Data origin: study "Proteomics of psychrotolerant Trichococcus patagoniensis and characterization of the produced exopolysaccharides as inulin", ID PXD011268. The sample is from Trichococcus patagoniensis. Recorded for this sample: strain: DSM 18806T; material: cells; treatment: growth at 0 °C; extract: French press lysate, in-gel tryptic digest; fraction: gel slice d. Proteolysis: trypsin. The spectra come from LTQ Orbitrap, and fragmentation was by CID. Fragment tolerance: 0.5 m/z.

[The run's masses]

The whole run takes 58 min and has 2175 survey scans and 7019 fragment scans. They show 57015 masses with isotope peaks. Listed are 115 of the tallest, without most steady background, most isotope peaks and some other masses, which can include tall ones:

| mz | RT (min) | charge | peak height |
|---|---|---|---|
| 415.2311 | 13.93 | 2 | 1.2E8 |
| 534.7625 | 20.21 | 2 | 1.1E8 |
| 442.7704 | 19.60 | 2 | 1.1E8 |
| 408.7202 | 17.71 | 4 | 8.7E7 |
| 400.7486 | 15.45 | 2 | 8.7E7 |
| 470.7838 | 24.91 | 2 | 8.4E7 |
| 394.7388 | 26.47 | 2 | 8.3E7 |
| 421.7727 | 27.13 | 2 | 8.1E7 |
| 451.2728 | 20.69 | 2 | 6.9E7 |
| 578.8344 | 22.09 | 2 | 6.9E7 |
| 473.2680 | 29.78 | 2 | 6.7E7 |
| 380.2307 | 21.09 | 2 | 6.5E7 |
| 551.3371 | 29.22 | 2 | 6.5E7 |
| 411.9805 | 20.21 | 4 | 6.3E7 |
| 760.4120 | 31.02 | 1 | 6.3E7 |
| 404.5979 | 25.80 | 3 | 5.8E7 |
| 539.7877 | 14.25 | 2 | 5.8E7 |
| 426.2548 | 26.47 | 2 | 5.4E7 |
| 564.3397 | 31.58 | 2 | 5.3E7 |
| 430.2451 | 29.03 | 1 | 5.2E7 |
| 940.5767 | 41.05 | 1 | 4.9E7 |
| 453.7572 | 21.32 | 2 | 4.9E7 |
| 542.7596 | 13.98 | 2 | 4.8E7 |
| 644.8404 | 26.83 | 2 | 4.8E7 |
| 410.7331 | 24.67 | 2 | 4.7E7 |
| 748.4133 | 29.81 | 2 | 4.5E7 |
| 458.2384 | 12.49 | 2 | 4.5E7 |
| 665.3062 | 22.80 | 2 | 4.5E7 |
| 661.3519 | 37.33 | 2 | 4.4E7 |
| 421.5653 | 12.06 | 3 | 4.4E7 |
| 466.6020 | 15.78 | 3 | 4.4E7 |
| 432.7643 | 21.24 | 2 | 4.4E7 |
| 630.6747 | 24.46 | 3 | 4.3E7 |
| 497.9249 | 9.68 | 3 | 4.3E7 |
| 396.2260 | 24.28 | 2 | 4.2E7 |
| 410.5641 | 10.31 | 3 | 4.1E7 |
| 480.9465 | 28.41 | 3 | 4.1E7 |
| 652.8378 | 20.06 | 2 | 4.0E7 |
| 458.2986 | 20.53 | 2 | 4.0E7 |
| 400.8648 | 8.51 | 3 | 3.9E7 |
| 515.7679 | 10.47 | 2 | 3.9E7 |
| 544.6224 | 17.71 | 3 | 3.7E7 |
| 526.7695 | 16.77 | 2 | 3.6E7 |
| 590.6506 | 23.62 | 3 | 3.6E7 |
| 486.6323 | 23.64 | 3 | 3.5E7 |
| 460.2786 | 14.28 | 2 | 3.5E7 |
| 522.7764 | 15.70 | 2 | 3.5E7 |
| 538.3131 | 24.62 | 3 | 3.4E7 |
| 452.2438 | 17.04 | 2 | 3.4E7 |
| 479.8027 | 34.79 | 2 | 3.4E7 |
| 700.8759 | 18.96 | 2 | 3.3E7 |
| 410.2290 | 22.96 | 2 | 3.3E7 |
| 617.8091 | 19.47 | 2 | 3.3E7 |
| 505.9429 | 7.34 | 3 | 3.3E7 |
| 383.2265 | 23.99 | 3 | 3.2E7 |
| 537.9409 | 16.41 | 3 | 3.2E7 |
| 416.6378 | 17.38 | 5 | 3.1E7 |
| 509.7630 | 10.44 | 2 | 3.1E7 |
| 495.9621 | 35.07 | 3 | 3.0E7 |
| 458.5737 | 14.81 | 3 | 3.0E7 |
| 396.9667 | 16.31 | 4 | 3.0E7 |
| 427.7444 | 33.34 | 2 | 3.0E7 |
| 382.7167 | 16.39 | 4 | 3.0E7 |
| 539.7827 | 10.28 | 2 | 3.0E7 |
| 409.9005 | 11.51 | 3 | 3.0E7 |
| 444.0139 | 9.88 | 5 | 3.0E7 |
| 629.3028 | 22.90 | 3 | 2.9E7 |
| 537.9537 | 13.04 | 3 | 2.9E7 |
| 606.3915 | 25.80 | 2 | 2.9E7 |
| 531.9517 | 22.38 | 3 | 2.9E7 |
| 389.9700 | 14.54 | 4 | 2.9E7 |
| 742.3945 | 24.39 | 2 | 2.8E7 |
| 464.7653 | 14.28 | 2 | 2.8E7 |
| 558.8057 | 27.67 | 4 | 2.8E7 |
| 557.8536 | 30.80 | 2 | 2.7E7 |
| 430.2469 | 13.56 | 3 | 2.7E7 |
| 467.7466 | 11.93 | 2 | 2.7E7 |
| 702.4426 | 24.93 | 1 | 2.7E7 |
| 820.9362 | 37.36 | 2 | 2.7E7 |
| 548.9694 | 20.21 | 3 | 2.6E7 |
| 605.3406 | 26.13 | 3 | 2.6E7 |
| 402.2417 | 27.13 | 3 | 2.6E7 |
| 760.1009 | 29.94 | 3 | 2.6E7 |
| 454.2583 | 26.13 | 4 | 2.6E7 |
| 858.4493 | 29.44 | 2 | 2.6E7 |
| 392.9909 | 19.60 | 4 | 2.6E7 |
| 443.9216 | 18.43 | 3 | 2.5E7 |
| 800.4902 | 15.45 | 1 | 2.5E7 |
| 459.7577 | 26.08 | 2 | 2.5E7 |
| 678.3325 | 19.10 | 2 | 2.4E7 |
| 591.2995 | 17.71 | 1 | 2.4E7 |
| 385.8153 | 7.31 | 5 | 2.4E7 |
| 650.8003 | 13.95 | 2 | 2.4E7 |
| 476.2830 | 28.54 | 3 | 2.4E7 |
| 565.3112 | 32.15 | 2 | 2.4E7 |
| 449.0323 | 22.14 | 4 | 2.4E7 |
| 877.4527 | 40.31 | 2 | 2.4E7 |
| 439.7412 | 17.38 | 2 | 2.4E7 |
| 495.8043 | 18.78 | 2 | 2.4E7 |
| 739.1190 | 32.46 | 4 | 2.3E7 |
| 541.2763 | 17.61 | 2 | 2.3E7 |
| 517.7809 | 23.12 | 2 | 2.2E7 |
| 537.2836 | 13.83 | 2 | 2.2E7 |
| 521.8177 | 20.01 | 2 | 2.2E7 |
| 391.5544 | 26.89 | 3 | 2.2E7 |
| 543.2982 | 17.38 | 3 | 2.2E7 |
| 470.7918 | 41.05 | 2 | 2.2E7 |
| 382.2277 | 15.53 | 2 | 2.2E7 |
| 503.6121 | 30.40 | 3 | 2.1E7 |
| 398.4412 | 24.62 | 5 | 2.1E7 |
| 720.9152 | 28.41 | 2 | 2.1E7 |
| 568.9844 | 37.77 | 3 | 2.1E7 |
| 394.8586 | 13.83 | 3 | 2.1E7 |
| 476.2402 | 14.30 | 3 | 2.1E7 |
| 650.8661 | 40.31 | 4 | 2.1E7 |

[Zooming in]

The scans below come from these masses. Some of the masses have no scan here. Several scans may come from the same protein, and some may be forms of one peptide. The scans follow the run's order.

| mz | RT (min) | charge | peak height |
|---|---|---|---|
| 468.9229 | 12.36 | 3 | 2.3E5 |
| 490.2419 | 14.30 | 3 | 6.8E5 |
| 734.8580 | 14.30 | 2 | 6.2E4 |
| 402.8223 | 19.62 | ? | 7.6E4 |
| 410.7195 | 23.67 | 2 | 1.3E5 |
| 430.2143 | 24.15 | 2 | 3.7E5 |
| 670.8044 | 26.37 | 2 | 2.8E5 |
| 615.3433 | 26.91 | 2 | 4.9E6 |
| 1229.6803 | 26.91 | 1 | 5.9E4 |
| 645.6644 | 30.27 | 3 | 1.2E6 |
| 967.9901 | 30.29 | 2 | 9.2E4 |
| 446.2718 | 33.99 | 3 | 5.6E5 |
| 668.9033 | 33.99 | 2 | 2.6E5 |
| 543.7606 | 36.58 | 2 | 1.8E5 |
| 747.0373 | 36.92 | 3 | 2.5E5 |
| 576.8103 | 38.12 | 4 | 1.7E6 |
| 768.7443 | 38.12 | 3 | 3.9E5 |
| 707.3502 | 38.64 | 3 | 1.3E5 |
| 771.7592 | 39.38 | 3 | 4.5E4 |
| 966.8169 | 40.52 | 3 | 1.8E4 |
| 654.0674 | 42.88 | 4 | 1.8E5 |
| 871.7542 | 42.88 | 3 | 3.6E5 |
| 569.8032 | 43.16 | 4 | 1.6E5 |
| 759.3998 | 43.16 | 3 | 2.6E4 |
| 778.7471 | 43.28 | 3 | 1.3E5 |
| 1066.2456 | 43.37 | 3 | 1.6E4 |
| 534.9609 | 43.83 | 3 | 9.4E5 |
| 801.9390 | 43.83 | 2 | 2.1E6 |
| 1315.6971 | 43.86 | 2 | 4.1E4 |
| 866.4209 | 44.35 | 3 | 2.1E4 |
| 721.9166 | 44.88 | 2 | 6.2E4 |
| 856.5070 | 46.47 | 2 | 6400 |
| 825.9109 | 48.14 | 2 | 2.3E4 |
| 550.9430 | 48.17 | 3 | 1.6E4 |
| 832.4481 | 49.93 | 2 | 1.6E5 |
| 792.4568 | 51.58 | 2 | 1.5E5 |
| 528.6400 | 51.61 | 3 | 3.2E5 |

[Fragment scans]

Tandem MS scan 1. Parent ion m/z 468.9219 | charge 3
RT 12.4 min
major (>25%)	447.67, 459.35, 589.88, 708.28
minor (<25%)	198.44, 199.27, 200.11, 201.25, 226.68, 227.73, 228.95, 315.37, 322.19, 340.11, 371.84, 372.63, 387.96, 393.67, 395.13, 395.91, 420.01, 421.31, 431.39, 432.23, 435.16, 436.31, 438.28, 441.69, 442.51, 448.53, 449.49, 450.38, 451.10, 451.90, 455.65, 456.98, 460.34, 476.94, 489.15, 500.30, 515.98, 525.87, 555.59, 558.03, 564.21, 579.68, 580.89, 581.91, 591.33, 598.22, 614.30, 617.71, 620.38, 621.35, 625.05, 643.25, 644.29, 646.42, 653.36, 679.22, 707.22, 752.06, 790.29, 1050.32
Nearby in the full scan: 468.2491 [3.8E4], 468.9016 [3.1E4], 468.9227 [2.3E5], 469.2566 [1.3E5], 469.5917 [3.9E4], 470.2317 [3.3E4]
Candidate sequences:
  LLKDKQDELM[+15.9949]R - 99%
Protein: V-type ATP synthase subunit D (atpD, A0A2T5IRF9)
Assigned peaks: 421.31 [b7^2+], 435.16 [y3], 459.35 [y7-H2O^2+], 525.87 [y8^2+], 564.21 [y4], 580.89 [y9-H2O^2+], 589.88 [y9^2+], 598.22 [b5], 646.42 [y10^2+], 679.22 [y5], 708.28 [b6-H2O]

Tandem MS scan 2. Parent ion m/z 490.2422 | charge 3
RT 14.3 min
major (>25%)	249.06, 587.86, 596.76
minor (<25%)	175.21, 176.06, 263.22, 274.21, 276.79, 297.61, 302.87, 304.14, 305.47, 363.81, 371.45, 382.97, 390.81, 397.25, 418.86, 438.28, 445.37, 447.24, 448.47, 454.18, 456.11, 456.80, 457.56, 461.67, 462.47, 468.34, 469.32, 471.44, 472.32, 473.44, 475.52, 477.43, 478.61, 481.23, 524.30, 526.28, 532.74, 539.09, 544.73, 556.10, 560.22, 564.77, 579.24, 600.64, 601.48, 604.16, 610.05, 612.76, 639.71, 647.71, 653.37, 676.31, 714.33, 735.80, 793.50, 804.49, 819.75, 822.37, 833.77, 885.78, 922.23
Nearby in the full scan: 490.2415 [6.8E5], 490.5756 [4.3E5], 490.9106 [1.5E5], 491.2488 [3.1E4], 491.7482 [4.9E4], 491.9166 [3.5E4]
Candidate sequences:
  YIQM[+15.9949]KLEENER - 99%
Protein: V-type ATP synthase subunit D (atpD, A0A2T5IRF9)
Assigned peaks: 249.06 [a2], 276.79 [b2 or b4^2+], 461.67 [b7^2+], 532.74 [y8^2+], 587.86 [y9-H2O^2+], 596.76 [y9^2+], 647.71 [b10^2+], 653.37 [y10^2+], 922.23 [b7]

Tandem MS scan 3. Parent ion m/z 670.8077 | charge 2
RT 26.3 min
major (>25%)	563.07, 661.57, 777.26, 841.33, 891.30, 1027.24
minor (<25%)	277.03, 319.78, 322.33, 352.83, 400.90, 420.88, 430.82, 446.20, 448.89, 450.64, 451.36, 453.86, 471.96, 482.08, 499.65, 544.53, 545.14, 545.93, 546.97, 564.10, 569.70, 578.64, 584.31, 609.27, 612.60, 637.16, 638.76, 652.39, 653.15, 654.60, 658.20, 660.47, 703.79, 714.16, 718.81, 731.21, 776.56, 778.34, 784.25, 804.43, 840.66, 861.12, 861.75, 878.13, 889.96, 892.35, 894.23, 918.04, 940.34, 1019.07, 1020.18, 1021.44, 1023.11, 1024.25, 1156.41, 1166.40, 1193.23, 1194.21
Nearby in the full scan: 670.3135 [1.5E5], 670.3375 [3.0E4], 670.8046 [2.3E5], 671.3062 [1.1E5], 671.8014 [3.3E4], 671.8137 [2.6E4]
Candidate sequences:
  ALESVGM[+15.9949]WEM[+15.9949]R - 99%
Protein: Zinc transport system ATP-binding protein (C8U37_10355, A0A2T5IPB9)
Assigned peaks: 482.08 [b5-H2O], 578.64 [y9^2+], 637.16 [y4], 661.57 [p-H2O^2+], 784.25 [y5], 841.33 [y6], 940.34 [y7], 1027.24 [y8], 1156.41 [y9], 1166.40 [b10]

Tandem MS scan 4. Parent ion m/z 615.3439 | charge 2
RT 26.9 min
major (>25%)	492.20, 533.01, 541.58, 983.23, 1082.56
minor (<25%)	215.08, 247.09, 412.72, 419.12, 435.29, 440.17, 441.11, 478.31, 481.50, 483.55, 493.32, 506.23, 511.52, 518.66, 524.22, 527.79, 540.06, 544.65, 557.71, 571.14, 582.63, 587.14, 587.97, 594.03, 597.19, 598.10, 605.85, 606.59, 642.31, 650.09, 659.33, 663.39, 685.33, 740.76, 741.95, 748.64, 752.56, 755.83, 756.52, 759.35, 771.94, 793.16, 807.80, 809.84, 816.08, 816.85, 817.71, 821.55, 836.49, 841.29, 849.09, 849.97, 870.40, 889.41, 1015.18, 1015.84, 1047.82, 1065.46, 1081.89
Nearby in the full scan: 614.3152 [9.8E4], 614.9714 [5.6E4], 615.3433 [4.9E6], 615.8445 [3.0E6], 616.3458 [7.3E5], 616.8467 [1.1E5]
Candidate sequences:
  TLDKIANNIVE - 99%
Protein: Nitroreductase (C8U37_106113, A0A2T5IMD7)
Assigned peaks: 215.08 [b2], 247.09 [y2], 440.17 [b4-H2O], 441.11 [b4-NH3], 492.20 [b9^2+], 541.58 [b10^2+], 587.97 [y5], 642.31 [b6], 659.33 [y6], 756.52 [b7], 870.40 [b8], 983.23 [b9], 1015.18 [y9], 1065.46 [b10-NH3], 1082.56 [b10]

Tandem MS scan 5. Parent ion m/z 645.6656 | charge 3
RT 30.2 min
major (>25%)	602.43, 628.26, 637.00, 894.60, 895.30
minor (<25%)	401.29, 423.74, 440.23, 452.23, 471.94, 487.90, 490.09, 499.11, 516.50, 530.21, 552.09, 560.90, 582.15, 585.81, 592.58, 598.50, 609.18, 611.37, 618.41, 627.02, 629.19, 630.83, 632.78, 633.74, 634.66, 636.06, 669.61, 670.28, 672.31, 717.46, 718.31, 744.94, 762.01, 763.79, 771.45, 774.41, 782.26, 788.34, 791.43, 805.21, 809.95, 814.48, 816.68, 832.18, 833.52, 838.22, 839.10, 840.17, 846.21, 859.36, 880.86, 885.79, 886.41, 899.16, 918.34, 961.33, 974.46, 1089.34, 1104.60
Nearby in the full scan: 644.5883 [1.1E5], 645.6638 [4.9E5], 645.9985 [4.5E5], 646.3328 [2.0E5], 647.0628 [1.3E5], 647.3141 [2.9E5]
Candidate sequences:
  KFEAAVAEGAENSEELLK - 99%
Protein: Small ribosomal subunit protein bS20 (rpsT, A0A2T5IRE7)
Assigned peaks: 423.74 [b8^2+], 452.23 [b9^2+], 487.90 [b10^2+], 530.21 [b5-NH3], 552.09 [b11^2+], 609.18 [b12^2+], 628.26 [b6-H2O], 629.19 [b6-H2O isotope], 717.46 [b14^2+ or b7], 718.31 [y6], 782.26 [b15^2+], 832.18 [y7], 838.22 [b16^2+], 846.21 [b8], 894.60 [b17^2+], 961.33 [y8], 974.46 [b10], 1089.34 [y10]

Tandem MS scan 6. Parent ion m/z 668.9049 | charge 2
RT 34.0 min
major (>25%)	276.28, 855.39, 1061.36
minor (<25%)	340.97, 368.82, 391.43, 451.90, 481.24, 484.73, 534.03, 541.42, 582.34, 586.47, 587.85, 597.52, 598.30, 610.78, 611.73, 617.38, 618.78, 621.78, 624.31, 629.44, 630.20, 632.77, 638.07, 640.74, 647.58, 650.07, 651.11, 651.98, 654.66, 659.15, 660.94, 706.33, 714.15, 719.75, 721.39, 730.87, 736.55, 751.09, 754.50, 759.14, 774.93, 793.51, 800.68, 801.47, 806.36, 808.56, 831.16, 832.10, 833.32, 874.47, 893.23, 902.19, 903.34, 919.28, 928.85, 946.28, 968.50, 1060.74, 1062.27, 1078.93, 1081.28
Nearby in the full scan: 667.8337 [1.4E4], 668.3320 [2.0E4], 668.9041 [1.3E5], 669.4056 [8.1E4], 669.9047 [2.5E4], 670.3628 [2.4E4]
Candidate sequences:
  AAIIITHIIDTR - 99%
Protein: Nucleotide-binding universal stress UspA family protein (C8U37_101166, A0A2T5IR85)
Assigned peaks: 276.28 [y2], 541.42 [y9^2+], 617.38 [y5], 754.50 [y6], 833.32 [b8], 855.39 [y7], 946.28 [b9], 968.50 [y8], 1061.36 [b10], 1062.27 [b10 isotope]

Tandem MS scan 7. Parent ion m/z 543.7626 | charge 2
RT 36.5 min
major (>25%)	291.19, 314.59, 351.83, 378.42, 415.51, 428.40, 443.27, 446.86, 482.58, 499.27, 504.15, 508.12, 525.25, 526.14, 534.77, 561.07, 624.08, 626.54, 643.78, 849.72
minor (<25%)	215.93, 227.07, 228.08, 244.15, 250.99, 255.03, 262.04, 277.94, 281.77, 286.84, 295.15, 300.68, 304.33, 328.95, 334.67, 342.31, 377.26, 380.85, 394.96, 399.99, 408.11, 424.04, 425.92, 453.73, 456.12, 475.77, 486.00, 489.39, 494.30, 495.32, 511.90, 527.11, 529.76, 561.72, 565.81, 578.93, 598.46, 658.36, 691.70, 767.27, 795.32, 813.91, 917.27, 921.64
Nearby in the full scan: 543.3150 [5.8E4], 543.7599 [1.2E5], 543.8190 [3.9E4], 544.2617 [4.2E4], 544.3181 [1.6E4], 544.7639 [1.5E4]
Candidate sequences: not identified

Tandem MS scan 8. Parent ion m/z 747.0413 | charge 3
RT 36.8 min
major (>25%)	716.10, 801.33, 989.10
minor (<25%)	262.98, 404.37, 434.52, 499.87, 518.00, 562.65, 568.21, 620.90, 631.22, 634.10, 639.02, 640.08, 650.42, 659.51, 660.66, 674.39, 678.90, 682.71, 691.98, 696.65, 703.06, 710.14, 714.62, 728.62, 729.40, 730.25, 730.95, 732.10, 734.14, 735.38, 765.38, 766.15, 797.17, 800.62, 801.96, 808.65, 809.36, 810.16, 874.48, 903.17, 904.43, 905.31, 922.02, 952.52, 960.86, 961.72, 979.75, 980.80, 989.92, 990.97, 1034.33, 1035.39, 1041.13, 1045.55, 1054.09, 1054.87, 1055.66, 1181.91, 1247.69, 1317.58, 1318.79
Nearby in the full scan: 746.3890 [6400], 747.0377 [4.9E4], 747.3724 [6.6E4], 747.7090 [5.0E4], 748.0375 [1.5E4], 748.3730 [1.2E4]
Candidate sequences:
  MMGDGFAVIPADGNIYSPAKGK - 99%
Protein: PTS system glucose-specific IIA component (C8U37_105127, A0A2T5IN44)
Assigned peaks: 262.98 [b2], 639.02 [b6], 640.08 [b6 isotope], 659.51 [y13^2+], 710.14 [b7], 716.10 [y14^2+], 765.38 [y15^2+], 801.33 [y16^2+], 874.48 [y17^2+], 903.17 [y18^2+], 979.75 [y20-H2O^2+], 989.10 [y20^2+], 1034.33 [y10], 1054.87 [y21^2+], 1317.58 [y13]

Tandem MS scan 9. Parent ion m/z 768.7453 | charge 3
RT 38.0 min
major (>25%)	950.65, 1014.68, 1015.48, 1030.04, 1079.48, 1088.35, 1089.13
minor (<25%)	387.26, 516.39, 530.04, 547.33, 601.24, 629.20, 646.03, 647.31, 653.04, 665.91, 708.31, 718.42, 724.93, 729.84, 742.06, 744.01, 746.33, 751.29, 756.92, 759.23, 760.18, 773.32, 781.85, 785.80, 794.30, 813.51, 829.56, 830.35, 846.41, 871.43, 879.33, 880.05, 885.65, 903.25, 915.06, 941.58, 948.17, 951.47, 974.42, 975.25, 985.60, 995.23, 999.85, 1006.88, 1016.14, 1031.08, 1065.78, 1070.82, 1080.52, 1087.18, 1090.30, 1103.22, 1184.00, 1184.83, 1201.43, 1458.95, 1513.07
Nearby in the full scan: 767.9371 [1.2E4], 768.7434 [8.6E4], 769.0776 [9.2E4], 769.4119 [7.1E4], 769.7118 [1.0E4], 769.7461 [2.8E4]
Against scan 5, the neutral mass is about 369.24 Da heavier. The peaks in common include scan 5's b8, b10 and b15^2+. Shifted by that mass: that scan's y6 to 1087.18 (y10 here), y7 to 1201.43 (y11 here).
Candidate sequences:
  KFEAAVAEGAENSEELLKAAVK - 99%
Protein: Small ribosomal subunit protein bS20 (rpsT, A0A2T5IRE7)
Assigned peaks: 601.24 [y11^2+], 629.20 [y6], 646.03 [b6], 653.04 [b13^2+], 665.91 [y12^2+], 708.31 [b14-H2O^2+], 729.84 [y14^2+], 742.06 [y7], 781.85 [b15^2+], 794.30 [y15^2+], 846.41 [b8], 871.43 [y8], 879.33 [y17^2+], 903.25 [b9], 915.06 [y18^2+], 950.65 [y19^2+], 974.42 [b10], 985.60 [b19-H2O^2+ or b19-NH3^2+], 1015.48 [y20^2+], 1030.04 [b20^2+], 1070.82 [b21-NH3^2+ or b21-H2O^2+], 1079.48 [b21^2+ or y21-H2O^2+], 1087.18 [y10], 1088.35 [y21^2+], 1103.22 [b11], 1201.43 [y11]

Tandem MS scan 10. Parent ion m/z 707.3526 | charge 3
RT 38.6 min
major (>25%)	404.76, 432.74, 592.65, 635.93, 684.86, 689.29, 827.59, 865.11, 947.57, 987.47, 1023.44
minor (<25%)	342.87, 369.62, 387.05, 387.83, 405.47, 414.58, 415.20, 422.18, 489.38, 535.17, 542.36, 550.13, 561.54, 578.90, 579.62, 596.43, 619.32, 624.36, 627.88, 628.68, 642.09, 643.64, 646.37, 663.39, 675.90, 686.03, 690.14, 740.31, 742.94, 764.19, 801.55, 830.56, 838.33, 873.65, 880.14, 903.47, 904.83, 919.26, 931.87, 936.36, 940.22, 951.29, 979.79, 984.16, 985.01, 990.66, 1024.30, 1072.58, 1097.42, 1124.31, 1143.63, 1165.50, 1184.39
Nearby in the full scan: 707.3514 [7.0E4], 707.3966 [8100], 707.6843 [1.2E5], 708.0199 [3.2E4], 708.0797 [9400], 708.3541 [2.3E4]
Candidate sequences:
  ILDNHLDYLSANDFDGGLK - 99%
Protein: TPM domain-containing protein (C8U37_10938, A0A2T5IKD8)
Assigned peaks: 592.65 [b10^2+], 635.93 [y6], 684.86 [b12^2+], 742.94 [b13^2+], 764.19 [y14^2+], 865.11 [y8], 873.65 [b15^2+], 936.36 [y9], 947.57 [y17^2+], 984.16 [b8], 985.01 [b8 isotope], 987.47 [b18^2+], 1023.44 [y10], 1024.30 [y10 isotope], 1097.42 [b9], 1184.39 [b10]

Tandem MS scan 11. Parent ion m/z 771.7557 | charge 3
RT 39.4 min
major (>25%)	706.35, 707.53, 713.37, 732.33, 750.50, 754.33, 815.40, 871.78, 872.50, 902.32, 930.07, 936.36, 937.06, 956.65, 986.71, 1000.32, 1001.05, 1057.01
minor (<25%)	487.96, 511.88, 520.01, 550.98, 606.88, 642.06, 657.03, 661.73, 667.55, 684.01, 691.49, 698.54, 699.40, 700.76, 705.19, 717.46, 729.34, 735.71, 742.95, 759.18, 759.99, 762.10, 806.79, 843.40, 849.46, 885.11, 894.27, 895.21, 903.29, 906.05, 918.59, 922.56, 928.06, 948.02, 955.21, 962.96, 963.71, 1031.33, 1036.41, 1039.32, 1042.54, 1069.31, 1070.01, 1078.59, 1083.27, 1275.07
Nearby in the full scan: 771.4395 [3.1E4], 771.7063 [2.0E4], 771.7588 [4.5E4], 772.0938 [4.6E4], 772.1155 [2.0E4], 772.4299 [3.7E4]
Candidate sequences:
  SLIKELAYLKDHGINTDNLR - 99%
Protein: Adenylosuccinate synthetase (purA, A0A2T5IIK4)
Assigned peaks: 642.06 [y11^2+], 698.54 [y12^2+], 705.19 [y18^3+], 706.35 [b12^2+], 732.33 [y6], 815.40 [y14^2+], 871.78 [y15^2+], 902.32 [y8], 903.29 [y8 isotope], 936.36 [y16^2+], 956.65 [b17^2+], 1000.32 [y17^2+], 1031.33 [b9], 1039.32 [y9], 1057.01 [y18^2+], 1070.01 [b19^2+]

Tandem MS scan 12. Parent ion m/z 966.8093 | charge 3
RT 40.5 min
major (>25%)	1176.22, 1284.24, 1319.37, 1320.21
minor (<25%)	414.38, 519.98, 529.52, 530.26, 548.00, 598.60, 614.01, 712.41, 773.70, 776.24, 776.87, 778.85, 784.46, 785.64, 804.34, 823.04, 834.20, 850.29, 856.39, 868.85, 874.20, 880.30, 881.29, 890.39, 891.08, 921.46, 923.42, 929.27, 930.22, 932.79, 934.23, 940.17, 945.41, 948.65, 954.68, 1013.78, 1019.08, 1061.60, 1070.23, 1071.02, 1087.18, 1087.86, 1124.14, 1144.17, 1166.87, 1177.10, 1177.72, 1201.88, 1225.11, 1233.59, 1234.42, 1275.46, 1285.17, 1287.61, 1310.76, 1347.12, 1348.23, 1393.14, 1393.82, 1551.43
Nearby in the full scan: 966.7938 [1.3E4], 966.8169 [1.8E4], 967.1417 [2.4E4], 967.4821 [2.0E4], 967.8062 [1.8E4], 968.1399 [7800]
Candidate sequences:
  IFATDPDLFVLDEPTTGM[+15.9949]DKESRER - 99%
Protein: Zinc transport system ATP-binding protein (C8U37_10355, A0A2T5IPB9)
Assigned peaks: 776.24 [y13^2+], 784.46 [y20^3+], 834.20 [y14^2+], 880.30 [y23^3+], 890.39 [y15^2+], 929.27 [y24^3+], 940.17 [y16^2+], 1013.78 [y17^2+], 1070.23 [y18^2+], 1176.22 [y20^2+], 1233.59 [y21^2+], 1284.24 [y22^2+], 1310.76 [y23-H2O^2+], 1319.37 [y23^2+], 1393.14 [y24^2+]

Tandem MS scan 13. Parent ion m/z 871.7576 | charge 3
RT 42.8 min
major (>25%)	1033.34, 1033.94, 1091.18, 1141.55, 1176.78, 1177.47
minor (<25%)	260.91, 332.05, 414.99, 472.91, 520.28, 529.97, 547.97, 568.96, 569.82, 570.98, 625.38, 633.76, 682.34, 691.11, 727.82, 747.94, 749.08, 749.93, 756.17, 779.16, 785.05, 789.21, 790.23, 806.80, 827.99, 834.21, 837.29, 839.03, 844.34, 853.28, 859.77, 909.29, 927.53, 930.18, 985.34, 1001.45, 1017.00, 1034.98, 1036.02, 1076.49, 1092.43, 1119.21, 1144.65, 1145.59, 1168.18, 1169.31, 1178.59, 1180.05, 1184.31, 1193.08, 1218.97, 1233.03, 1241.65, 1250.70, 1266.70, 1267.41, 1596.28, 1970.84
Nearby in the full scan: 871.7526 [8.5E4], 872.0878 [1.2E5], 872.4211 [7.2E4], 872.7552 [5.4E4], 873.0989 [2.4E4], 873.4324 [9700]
Compared with scan 12, this peptide measures about 285.16 Da lighter. Shifted by that mass, divided by the ion's charge: that scan's y13^2+ to 633.76 (y11^2+ here), y15^2+ to 747.94 (y13^2+ here), y18^2+ to 927.53 (y16^2+ here), y20^2+ to 1033.94 (y18^2+ here), y21^2+ to 1091.18 (y19^2+ here).
Candidate sequences:
  IFATDPDLFVLDEPTTGM[+15.9949]DKESR - 99%
Protein: Zinc transport system ATP-binding protein (C8U37_10355, A0A2T5IPB9)
Assigned peaks: 332.05 [b3], 547.97 [b5], 633.76 [y11^2+], 691.11 [y12^2+], 747.94 [y13^2+], 785.05 [y21^3+], 834.21 [y22^3+], 927.53 [y16^2+], 985.34 [y17^2+], 1033.94 [y18^2+], 1091.18 [y19^2+], 1141.55 [y20^2+], 1176.78 [b21^2+], 1177.47 [y21^2+], 1250.70 [y22^2+], 1266.70 [y11]

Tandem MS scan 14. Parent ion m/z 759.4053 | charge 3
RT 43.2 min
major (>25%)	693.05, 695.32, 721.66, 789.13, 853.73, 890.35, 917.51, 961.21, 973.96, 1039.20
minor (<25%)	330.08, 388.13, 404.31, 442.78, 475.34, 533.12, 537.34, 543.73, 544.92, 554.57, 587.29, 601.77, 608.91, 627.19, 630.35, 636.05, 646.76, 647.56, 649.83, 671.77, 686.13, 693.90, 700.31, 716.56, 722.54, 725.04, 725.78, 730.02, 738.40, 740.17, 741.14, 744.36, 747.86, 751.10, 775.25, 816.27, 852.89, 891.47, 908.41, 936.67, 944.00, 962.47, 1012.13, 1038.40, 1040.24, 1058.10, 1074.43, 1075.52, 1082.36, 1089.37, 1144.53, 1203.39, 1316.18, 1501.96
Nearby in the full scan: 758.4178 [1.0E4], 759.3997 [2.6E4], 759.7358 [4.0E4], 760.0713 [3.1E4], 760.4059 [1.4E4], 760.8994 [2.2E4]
Candidate sequences:
  LSEIEKTC[+57.0215]QLLADEIEKTR - 99%
Protein: V-type ATP synthase subunit D (atpD, A0A2T5IRF9)
Assigned peaks: 330.08 [b3], 388.13 [y6^2+], 404.31 [y3], 533.12 [y4], 601.77 [b10^2+], 700.31 [b6], 721.66 [y18^3+], 738.40 [y12^2+], 751.10 [b13^2+], 775.25 [y6], 789.13 [y13^2+], 816.27 [b14^2+], 852.89 [y14^2+], 890.35 [y7], 891.47 [y7 isotope], 917.51 [y15^2+], 961.21 [y8 or b8], 973.96 [y16^2+], 1038.40 [y17^2+], 1074.43 [y9], 1075.52 [y9 isotope], 1082.36 [y18^2+], 1089.37 [b9]

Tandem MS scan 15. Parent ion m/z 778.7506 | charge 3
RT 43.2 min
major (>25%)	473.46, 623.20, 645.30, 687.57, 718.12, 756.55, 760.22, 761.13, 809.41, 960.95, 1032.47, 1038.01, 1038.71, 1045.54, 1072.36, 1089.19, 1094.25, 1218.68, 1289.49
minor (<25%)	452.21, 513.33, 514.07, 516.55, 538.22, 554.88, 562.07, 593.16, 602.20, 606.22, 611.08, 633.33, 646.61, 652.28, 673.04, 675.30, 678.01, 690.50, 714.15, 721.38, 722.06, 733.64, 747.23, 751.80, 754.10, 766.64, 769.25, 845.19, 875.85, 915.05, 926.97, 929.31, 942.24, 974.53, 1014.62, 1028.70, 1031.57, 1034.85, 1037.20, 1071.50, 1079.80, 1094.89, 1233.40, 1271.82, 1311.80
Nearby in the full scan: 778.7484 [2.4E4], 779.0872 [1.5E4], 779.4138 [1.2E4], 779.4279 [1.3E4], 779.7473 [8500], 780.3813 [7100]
Compared with scan 5, the neutral mass is about 399.25 Da heavier. The peaks in common include scan 5's y6. Shifted by that mass, divided by the ion's charge: that scan's b8^2+ to 623.20 (b12^2+ here), b10^2+ to 687.57 (b14^2+ here), b11^2+ to 751.80 (b15^2+ here), b16^2+ to 1038.01 (b20^2+ here), b17^2+ to 1094.25 (b21^2+ here).
Candidate sequences:
  SAIKKFEAAVAEGAENSEELLK - 99%
Protein: Small ribosomal subunit protein bS20 (rpsT, A0A2T5IRE7)
Assigned peaks: 623.20 [b12^2+], 645.30 [y12^2+], 675.30 [b6], 687.57 [b14^2+], 718.12 [y6], 751.80 [b15^2+], 1032.47 [y9], 1038.01 [b20^2+], 1045.54 [b10], 1071.50 [y10-H2O], 1094.25 [b21^2+], 1218.68 [y11], 1289.49 [y12]

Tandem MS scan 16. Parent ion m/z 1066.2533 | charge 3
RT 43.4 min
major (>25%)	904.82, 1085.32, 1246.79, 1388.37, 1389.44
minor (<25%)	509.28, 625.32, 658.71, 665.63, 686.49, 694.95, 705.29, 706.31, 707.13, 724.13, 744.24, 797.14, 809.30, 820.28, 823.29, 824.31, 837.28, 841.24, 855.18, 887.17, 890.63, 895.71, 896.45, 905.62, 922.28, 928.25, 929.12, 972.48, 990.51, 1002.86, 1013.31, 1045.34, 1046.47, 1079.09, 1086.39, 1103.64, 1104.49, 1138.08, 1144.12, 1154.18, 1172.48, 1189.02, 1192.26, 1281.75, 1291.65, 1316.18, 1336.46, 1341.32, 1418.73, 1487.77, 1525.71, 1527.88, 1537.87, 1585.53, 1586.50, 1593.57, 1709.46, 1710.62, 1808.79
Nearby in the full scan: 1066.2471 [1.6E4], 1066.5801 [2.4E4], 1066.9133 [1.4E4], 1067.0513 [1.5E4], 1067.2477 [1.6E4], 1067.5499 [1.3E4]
Candidate sequences:
  LPVEKEILYSPANGVVVPVSDVADPVFSQK - 99%
Protein: PTS system glucose-specific IIA component (C8U37_105127, A0A2T5IN44)
Assigned peaks: 694.95 [y13^2+], 705.29 [y6], 706.31 [y6 isotope], 744.24 [y14^2+], 797.14 [b15-NH3^2+ or b15-H2O^2+], 809.30 [b7], 820.28 [y7], 855.18 [b16^2+], 895.71 [b17-H2O^2+], 904.82 [b17^2+], 922.28 [b8], 1002.86 [b19^2+], 1046.47 [b20^2+], 1085.32 [b9], 1086.39 [b9 isotope], 1104.49 [b21^2+], 1138.08 [y22^2+], 1172.48 [b10], 1189.02 [b23^2+], 1192.26 [y11], 1246.79 [b24^2+], 1388.37 [y13], 1389.44 [y13 isotope], 1418.73 [b27^2+], 1525.71 [b29^2+], 1586.50 [y15], 1593.57 [b15-NH3], 1709.46 [b16], 1710.62 [b16 isotope], 1808.79 [b17]

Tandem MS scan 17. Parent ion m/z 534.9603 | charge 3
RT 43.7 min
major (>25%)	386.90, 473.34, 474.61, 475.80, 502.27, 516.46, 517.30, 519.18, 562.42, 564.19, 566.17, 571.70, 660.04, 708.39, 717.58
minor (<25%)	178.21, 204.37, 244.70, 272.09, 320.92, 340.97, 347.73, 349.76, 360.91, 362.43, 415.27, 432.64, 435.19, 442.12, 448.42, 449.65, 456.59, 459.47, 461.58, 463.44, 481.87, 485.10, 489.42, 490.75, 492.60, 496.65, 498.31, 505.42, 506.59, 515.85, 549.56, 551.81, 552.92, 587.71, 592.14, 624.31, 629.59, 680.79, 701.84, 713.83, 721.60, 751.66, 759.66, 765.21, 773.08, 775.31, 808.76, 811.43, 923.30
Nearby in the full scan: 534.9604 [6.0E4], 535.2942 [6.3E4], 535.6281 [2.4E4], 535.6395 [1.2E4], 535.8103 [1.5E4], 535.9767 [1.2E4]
Candidate sequences:
  ITEDLSGGILQDLTK - 85%
  other - 15%
Protein: PTS system IID component (Man family) (C8U37_10883, A0A2T5IL09)
Assigned peaks: 349.76 [b7-H2O^2+], 459.47 [b4 or y4-NH3], 516.46 [y10^2+], 717.58 [y6]

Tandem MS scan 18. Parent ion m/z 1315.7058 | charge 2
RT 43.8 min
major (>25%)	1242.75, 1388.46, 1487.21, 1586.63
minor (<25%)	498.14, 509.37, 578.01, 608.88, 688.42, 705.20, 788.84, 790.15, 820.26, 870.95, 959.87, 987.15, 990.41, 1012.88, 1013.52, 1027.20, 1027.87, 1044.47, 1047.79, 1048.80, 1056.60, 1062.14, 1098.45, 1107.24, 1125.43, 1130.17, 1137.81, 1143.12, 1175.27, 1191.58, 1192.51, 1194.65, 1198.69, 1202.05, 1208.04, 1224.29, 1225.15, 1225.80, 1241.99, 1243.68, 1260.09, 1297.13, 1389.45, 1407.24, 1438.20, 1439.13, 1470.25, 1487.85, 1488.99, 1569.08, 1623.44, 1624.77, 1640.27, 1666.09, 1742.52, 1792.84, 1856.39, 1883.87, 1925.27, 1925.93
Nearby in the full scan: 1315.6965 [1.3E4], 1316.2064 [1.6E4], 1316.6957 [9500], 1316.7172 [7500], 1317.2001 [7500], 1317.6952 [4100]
Against scan 16, the neutral mass is about 566.34 Da lighter. The peaks in common include that scan's y6, y7, y13, y15 and y22^2+. Moved by the same mass: scan 16's b16 to 1143.12 (b11 here), b17 to 1242.75 (b12 here).
Candidate sequences:
  EILYSPANGVVVPVSDVADPVFSQK - 99%
Protein: PTS system glucose-specific IIA component (C8U37_105127, A0A2T5IN44)
Assigned peaks: 578.01 [a5], 705.20 [y6], 820.26 [y7], 990.41 [y9], 1012.88 [y20^2+], 1027.20 [b10-NH3], 1044.47 [b10], 1056.60 [y21^2+], 1125.43 [b11-H2O], 1137.81 [y22^2+], 1143.12 [b11], 1175.27 [y11-NH3], 1194.65 [y23^2+], 1224.29 [b12-H2O], 1225.15 [b12-H2O isotope], 1241.99 [y24-H2O^2+], 1242.75 [b12], 1243.68 [b12 isotope], 1388.46 [y13], 1389.45 [y13 isotope], 1487.85 [y14], 1488.99 [y14 isotope], 1586.63 [y15], 1742.52 [y17], 1792.84 [b18-H2O], 1925.93 [b19]

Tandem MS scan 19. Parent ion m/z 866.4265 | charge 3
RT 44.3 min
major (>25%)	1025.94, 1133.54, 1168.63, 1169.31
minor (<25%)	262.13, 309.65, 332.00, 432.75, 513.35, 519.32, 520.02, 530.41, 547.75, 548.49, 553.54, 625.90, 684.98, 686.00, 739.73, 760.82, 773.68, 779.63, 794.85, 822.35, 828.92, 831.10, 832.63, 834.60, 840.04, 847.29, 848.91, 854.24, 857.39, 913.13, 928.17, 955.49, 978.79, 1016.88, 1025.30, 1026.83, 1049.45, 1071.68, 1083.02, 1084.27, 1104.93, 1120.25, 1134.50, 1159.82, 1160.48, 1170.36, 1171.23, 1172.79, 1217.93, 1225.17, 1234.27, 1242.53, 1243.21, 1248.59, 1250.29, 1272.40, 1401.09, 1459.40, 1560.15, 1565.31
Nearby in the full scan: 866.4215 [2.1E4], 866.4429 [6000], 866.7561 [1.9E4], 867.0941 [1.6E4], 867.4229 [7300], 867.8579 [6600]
Against scan 13, the neutral mass is about 15.99 Da lighter. Recurring here: scan 13's b3. Moved by the same mass, divided by the ion's charge: that scan's b21^2+ to 1168.63, y11^2+ to 625.90, y13^2+ to 739.73, y18^2+ to 1025.94, y19^2+ to 1083.02.
Candidate sequences:
  IFATDPDLFVLDEPTTGMDKESR - 99%
Protein: Zinc transport system ATP-binding protein (C8U37_10355, A0A2T5IPB9)
Assigned peaks: 332.00 [b3], 530.41 [b5-H2O], 548.49 [b5], 625.90 [y11^2+], 739.73 [y13^2+], 822.35 [y7], 1025.94 [y18^2+], 1083.02 [y19^2+], 1133.54 [y20^2+], 1159.82 [b21-H2O^2+], 1168.63 [b21^2+], 1169.31 [y21^2+], 1242.53 [y22^2+]

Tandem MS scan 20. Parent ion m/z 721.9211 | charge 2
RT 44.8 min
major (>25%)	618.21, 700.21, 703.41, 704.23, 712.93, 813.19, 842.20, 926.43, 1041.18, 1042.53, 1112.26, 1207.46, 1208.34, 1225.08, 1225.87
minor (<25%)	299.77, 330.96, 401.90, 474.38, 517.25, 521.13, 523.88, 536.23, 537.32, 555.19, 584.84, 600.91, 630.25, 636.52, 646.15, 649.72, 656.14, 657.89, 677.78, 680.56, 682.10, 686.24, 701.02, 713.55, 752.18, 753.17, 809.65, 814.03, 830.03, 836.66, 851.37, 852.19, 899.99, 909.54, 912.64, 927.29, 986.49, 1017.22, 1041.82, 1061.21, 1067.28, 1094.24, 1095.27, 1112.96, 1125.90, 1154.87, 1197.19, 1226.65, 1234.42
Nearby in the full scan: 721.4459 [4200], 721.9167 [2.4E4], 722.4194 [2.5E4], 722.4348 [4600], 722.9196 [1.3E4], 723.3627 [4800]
Candidate sequences:
  [-17.0265]-QPYTKVIIDAIKA - 99%
Protein: Large ribosomal subunit protein bL21 (rplU, A0A2T5IR67)
Assigned peaks: 330.96 [y3], 401.90 [y4], 517.25 [y5], 536.23 [y10^2+], 600.91 [b5], 630.25 [y6], 682.10 [b6-H2O], 700.21 [b6], 701.02 [b6 isotope], 712.93 [p-H2O^2+], 813.19 [b7], 814.03 [b7 isotope], 842.20 [y8], 926.43 [b8], 927.29 [b8 isotope], 1041.18 [b9], 1112.26 [b10], 1207.46 [b11-H2O], 1208.34 [b11-H2O isotope], 1234.42 [y11]

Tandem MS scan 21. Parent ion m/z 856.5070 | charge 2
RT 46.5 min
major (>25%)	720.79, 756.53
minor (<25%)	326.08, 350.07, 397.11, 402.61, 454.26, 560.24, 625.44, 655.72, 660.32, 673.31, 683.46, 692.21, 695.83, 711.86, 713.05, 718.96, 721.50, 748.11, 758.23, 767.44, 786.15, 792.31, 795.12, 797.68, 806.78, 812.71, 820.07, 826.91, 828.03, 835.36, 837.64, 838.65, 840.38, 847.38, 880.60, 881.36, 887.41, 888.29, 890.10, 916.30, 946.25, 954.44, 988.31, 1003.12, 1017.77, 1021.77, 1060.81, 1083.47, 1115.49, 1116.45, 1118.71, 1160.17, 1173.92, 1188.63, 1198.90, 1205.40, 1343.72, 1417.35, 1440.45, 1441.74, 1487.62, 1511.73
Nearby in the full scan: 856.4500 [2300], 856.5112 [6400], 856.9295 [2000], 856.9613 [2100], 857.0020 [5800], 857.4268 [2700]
Candidate sequences:
  TVAPLDVETIIASVRK - 99%
Protein: Pyruvate dehydrogenase E1 component beta subunit (C8U37_101218, A0A2T5IRC7)
Assigned peaks: 454.26 [a5], 560.24 [y5], 673.31 [y6], 720.79 [y13^2+], 756.53 [y14^2+], 847.38 [p-H2O^2+], 1115.49 [y10], 1116.45 [y10 isotope], 1343.72 [y12], 1511.73 [y14]

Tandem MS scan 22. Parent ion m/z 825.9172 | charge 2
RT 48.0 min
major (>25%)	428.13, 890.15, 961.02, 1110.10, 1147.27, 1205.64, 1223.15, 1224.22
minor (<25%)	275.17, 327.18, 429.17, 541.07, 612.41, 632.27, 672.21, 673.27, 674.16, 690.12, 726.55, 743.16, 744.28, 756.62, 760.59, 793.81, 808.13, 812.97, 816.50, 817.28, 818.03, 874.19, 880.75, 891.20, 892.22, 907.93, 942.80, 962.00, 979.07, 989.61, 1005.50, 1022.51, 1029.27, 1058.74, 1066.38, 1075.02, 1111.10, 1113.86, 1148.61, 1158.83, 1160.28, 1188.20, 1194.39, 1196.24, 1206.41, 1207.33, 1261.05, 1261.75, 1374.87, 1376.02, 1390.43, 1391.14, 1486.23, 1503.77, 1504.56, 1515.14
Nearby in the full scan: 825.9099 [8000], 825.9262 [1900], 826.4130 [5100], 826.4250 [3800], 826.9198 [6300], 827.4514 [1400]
Candidate sequences:
  M[+15.9949]QNGGWAFAMIPAIK - 99%
Protein: PTS system IID component (Man family) (C8U37_10883, A0A2T5IL09)
Assigned peaks: 428.13 [y4], 429.17 [y4 isotope], 541.07 [y5], 672.21 [y6], 690.12 [b6], 743.16 [y7 or b7-H2O], 890.15 [y8], 907.93 [b8], 979.07 [b9], 1110.10 [b10], 1111.10 [b10 isotope], 1147.27 [y10], 1223.15 [b11], 1224.22 [b11 isotope], 1504.56 [b14]

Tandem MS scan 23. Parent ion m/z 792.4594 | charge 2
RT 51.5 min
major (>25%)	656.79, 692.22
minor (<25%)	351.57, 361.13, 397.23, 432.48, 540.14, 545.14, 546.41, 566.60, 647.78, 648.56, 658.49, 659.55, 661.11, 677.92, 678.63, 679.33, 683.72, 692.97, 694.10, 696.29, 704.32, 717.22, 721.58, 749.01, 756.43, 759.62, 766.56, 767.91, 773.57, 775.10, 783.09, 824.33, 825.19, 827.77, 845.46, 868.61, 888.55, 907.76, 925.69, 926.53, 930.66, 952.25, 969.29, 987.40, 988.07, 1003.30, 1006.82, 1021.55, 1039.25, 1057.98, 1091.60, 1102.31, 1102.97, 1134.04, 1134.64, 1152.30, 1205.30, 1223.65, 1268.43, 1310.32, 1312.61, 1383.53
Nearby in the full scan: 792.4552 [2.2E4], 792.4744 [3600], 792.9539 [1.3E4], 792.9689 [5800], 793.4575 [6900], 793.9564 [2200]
Relative to scan 21, the neutral mass is about 128.10 Da lighter. Shifted by that mass, divided by the ion's charge: scan 21's y10 to 987.40 (y9 here), y13^2+ to 656.79 (y12^2+ here), y14 to 1383.53 (y13 here), y14^2+ to 692.22 (y13^2+ here).
Candidate sequences:
  TVAPLDVETIIASVR - 99%
Protein: Pyruvate dehydrogenase E1 component beta subunit (C8U37_101218, A0A2T5IRC7)
Assigned peaks: 361.13 [y3], 647.78 [y12-H2O^2+], 656.79 [y12^2+], 658.49 [y6], 692.22 [y13^2+], 696.29 [b7], 825.19 [b8], 888.55 [y8], 987.40 [y9], 1021.55 [b10-H2O], 1039.25 [b10], 1102.31 [y10], 1134.64 [b11-H2O], 1152.30 [b11], 1223.65 [b12], 1312.61 [y12], 1383.53 [y13]

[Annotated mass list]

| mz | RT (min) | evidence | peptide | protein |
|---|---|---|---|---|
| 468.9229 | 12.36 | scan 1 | LLKDKQDELM[+15.9949]R | atpD |
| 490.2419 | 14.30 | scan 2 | YIQM[+15.9949]KLEENER | atpD |
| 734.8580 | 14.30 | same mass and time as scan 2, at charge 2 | YIQM[+15.9949]KLEENER | atpD |
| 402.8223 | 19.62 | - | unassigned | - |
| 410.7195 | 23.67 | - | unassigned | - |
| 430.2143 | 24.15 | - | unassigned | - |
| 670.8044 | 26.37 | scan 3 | ALESVGM[+15.9949]WEM[+15.9949]R | Zinc transport system ATP-binding protein (A0A2T5IPB9) |
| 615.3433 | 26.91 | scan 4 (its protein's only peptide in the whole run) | TLDKIANNIVE | Nitroreductase (A0A2T5IMD7) (rests on one peptide) |
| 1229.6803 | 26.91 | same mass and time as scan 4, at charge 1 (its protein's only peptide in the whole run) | TLDKIANNIVE | Nitroreductase (A0A2T5IMD7) (rests on one peptide) |
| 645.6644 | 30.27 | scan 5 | KFEAAVAEGAENSEELLK | rpsT |
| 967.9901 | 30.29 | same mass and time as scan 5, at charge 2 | KFEAAVAEGAENSEELLK | rpsT |
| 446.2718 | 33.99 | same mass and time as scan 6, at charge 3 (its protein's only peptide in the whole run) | AAIIITHIIDTR | Nucleotide-binding universal stress UspA family protein (A0A2T5IR85) (rests on one peptide) |
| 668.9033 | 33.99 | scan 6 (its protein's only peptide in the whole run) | AAIIITHIIDTR | Nucleotide-binding universal stress UspA family protein (A0A2T5IR85) (rests on one peptide) |
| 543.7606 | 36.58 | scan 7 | unassigned | - |
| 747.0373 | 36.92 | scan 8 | MMGDGFAVIPADGNIYSPAKGK | PTS system glucose-specific IIA component (A0A2T5IN44) |
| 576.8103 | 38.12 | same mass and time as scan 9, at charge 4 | KFEAAVAEGAENSEELLKAAVK | rpsT |
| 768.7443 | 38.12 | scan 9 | KFEAAVAEGAENSEELLKAAVK | rpsT |
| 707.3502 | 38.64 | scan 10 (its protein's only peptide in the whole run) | ILDNHLDYLSANDFDGGLK | TPM domain-containing protein (A0A2T5IKD8) (rests on one peptide) |
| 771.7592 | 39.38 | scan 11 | SLIKELAYLKDHGINTDNLR | purA |
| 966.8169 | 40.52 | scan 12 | IFATDPDLFVLDEPTTGM[+15.9949]DKESRER | Zinc transport system ATP-binding protein (A0A2T5IPB9) |
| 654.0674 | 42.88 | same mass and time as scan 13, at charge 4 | IFATDPDLFVLDEPTTGM[+15.9949]DKESR | Zinc transport system ATP-binding protein (A0A2T5IPB9) |
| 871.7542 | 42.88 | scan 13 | IFATDPDLFVLDEPTTGM[+15.9949]DKESR | Zinc transport system ATP-binding protein (A0A2T5IPB9) |
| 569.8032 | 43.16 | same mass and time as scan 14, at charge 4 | LSEIEKTC[+57.0215]QLLADEIEKTR | atpD |
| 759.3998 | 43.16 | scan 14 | LSEIEKTC[+57.0215]QLLADEIEKTR | atpD |
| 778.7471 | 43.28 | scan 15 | SAIKKFEAAVAEGAENSEELLK | rpsT |
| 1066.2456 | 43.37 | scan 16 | LPVEKEILYSPANGVVVPVSDVADPVFSQK | PTS system glucose-specific IIA component (A0A2T5IN44) |
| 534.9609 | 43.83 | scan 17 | ITEDLSGGILQDLTK | PTS system IID component (Man family) (A0A2T5IL09) |
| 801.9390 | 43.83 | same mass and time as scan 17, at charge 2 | ITEDLSGGILQDLTK | PTS system IID component (Man family) (A0A2T5IL09) |
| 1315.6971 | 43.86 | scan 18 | EILYSPANGVVVPVSDVADPVFSQK | PTS system glucose-specific IIA component (A0A2T5IN44) |
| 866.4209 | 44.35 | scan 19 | IFATDPDLFVLDEPTTGMDKESR | Zinc transport system ATP-binding protein (A0A2T5IPB9) |
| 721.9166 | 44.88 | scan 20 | [-17.0265]-QPYTKVIIDAIKA | rplU |
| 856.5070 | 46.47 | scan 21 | TVAPLDVETIIASVRK | Pyruvate dehydrogenase E1 component beta subunit (A0A2T5IRC7) |
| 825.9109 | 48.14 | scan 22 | M[+15.9949]QNGGWAFAMIPAIK | PTS system IID component (Man family) (A0A2T5IL09) |
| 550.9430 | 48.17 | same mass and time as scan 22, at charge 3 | M[+15.9949]QNGGWAFAMIPAIK | PTS system IID component (Man family) (A0A2T5IL09) |
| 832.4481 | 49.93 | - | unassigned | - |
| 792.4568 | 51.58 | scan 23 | TVAPLDVETIIASVR | Pyruvate dehydrogenase E1 component beta subunit (A0A2T5IRC7) |
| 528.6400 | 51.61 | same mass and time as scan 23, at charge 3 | TVAPLDVETIIASVR | Pyruvate dehydrogenase E1 component beta subunit (A0A2T5IRC7) |

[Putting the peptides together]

- Scans 1, 2 and 14: 3 peptides of V-type ATP synthase subunit D (atpD, A0A2T5IRF9). These scans cover residues 29-39, 148-166 and 186-196 of its 211 residues.
- Scans 3, 12, 13 and 19: 3 peptides of Zinc transport system ATP-binding protein (C8U37_10355, A0A2T5IPB9). These scans cover residues 121-131 and 151-175 of its 235 residues.
- Scans 5, 9 and 15: 3 peptides of Small ribosomal subunit protein bS20 (rpsT, A0A2T5IRE7). These scans cover residues 30-55 of its 84 residues.
- Scans 8, 16 and 18: 3 peptides of PTS system glucose-specific IIA component (C8U37_105127, A0A2T5IN44). These scans cover residues 14-65 of its 169 residues.
- Scans 17 and 22: 2 peptides of PTS system IID component (Man family) (C8U37_10883, A0A2T5IL09). These scans cover residues 36-50 and 174-188 of its 308 residues.
- Scans 21 and 23: 2 peptides of Pyruvate dehydrogenase E1 component beta subunit (C8U37_101218, A0A2T5IRC7). These scans cover residues 238-253 of its 325 residues.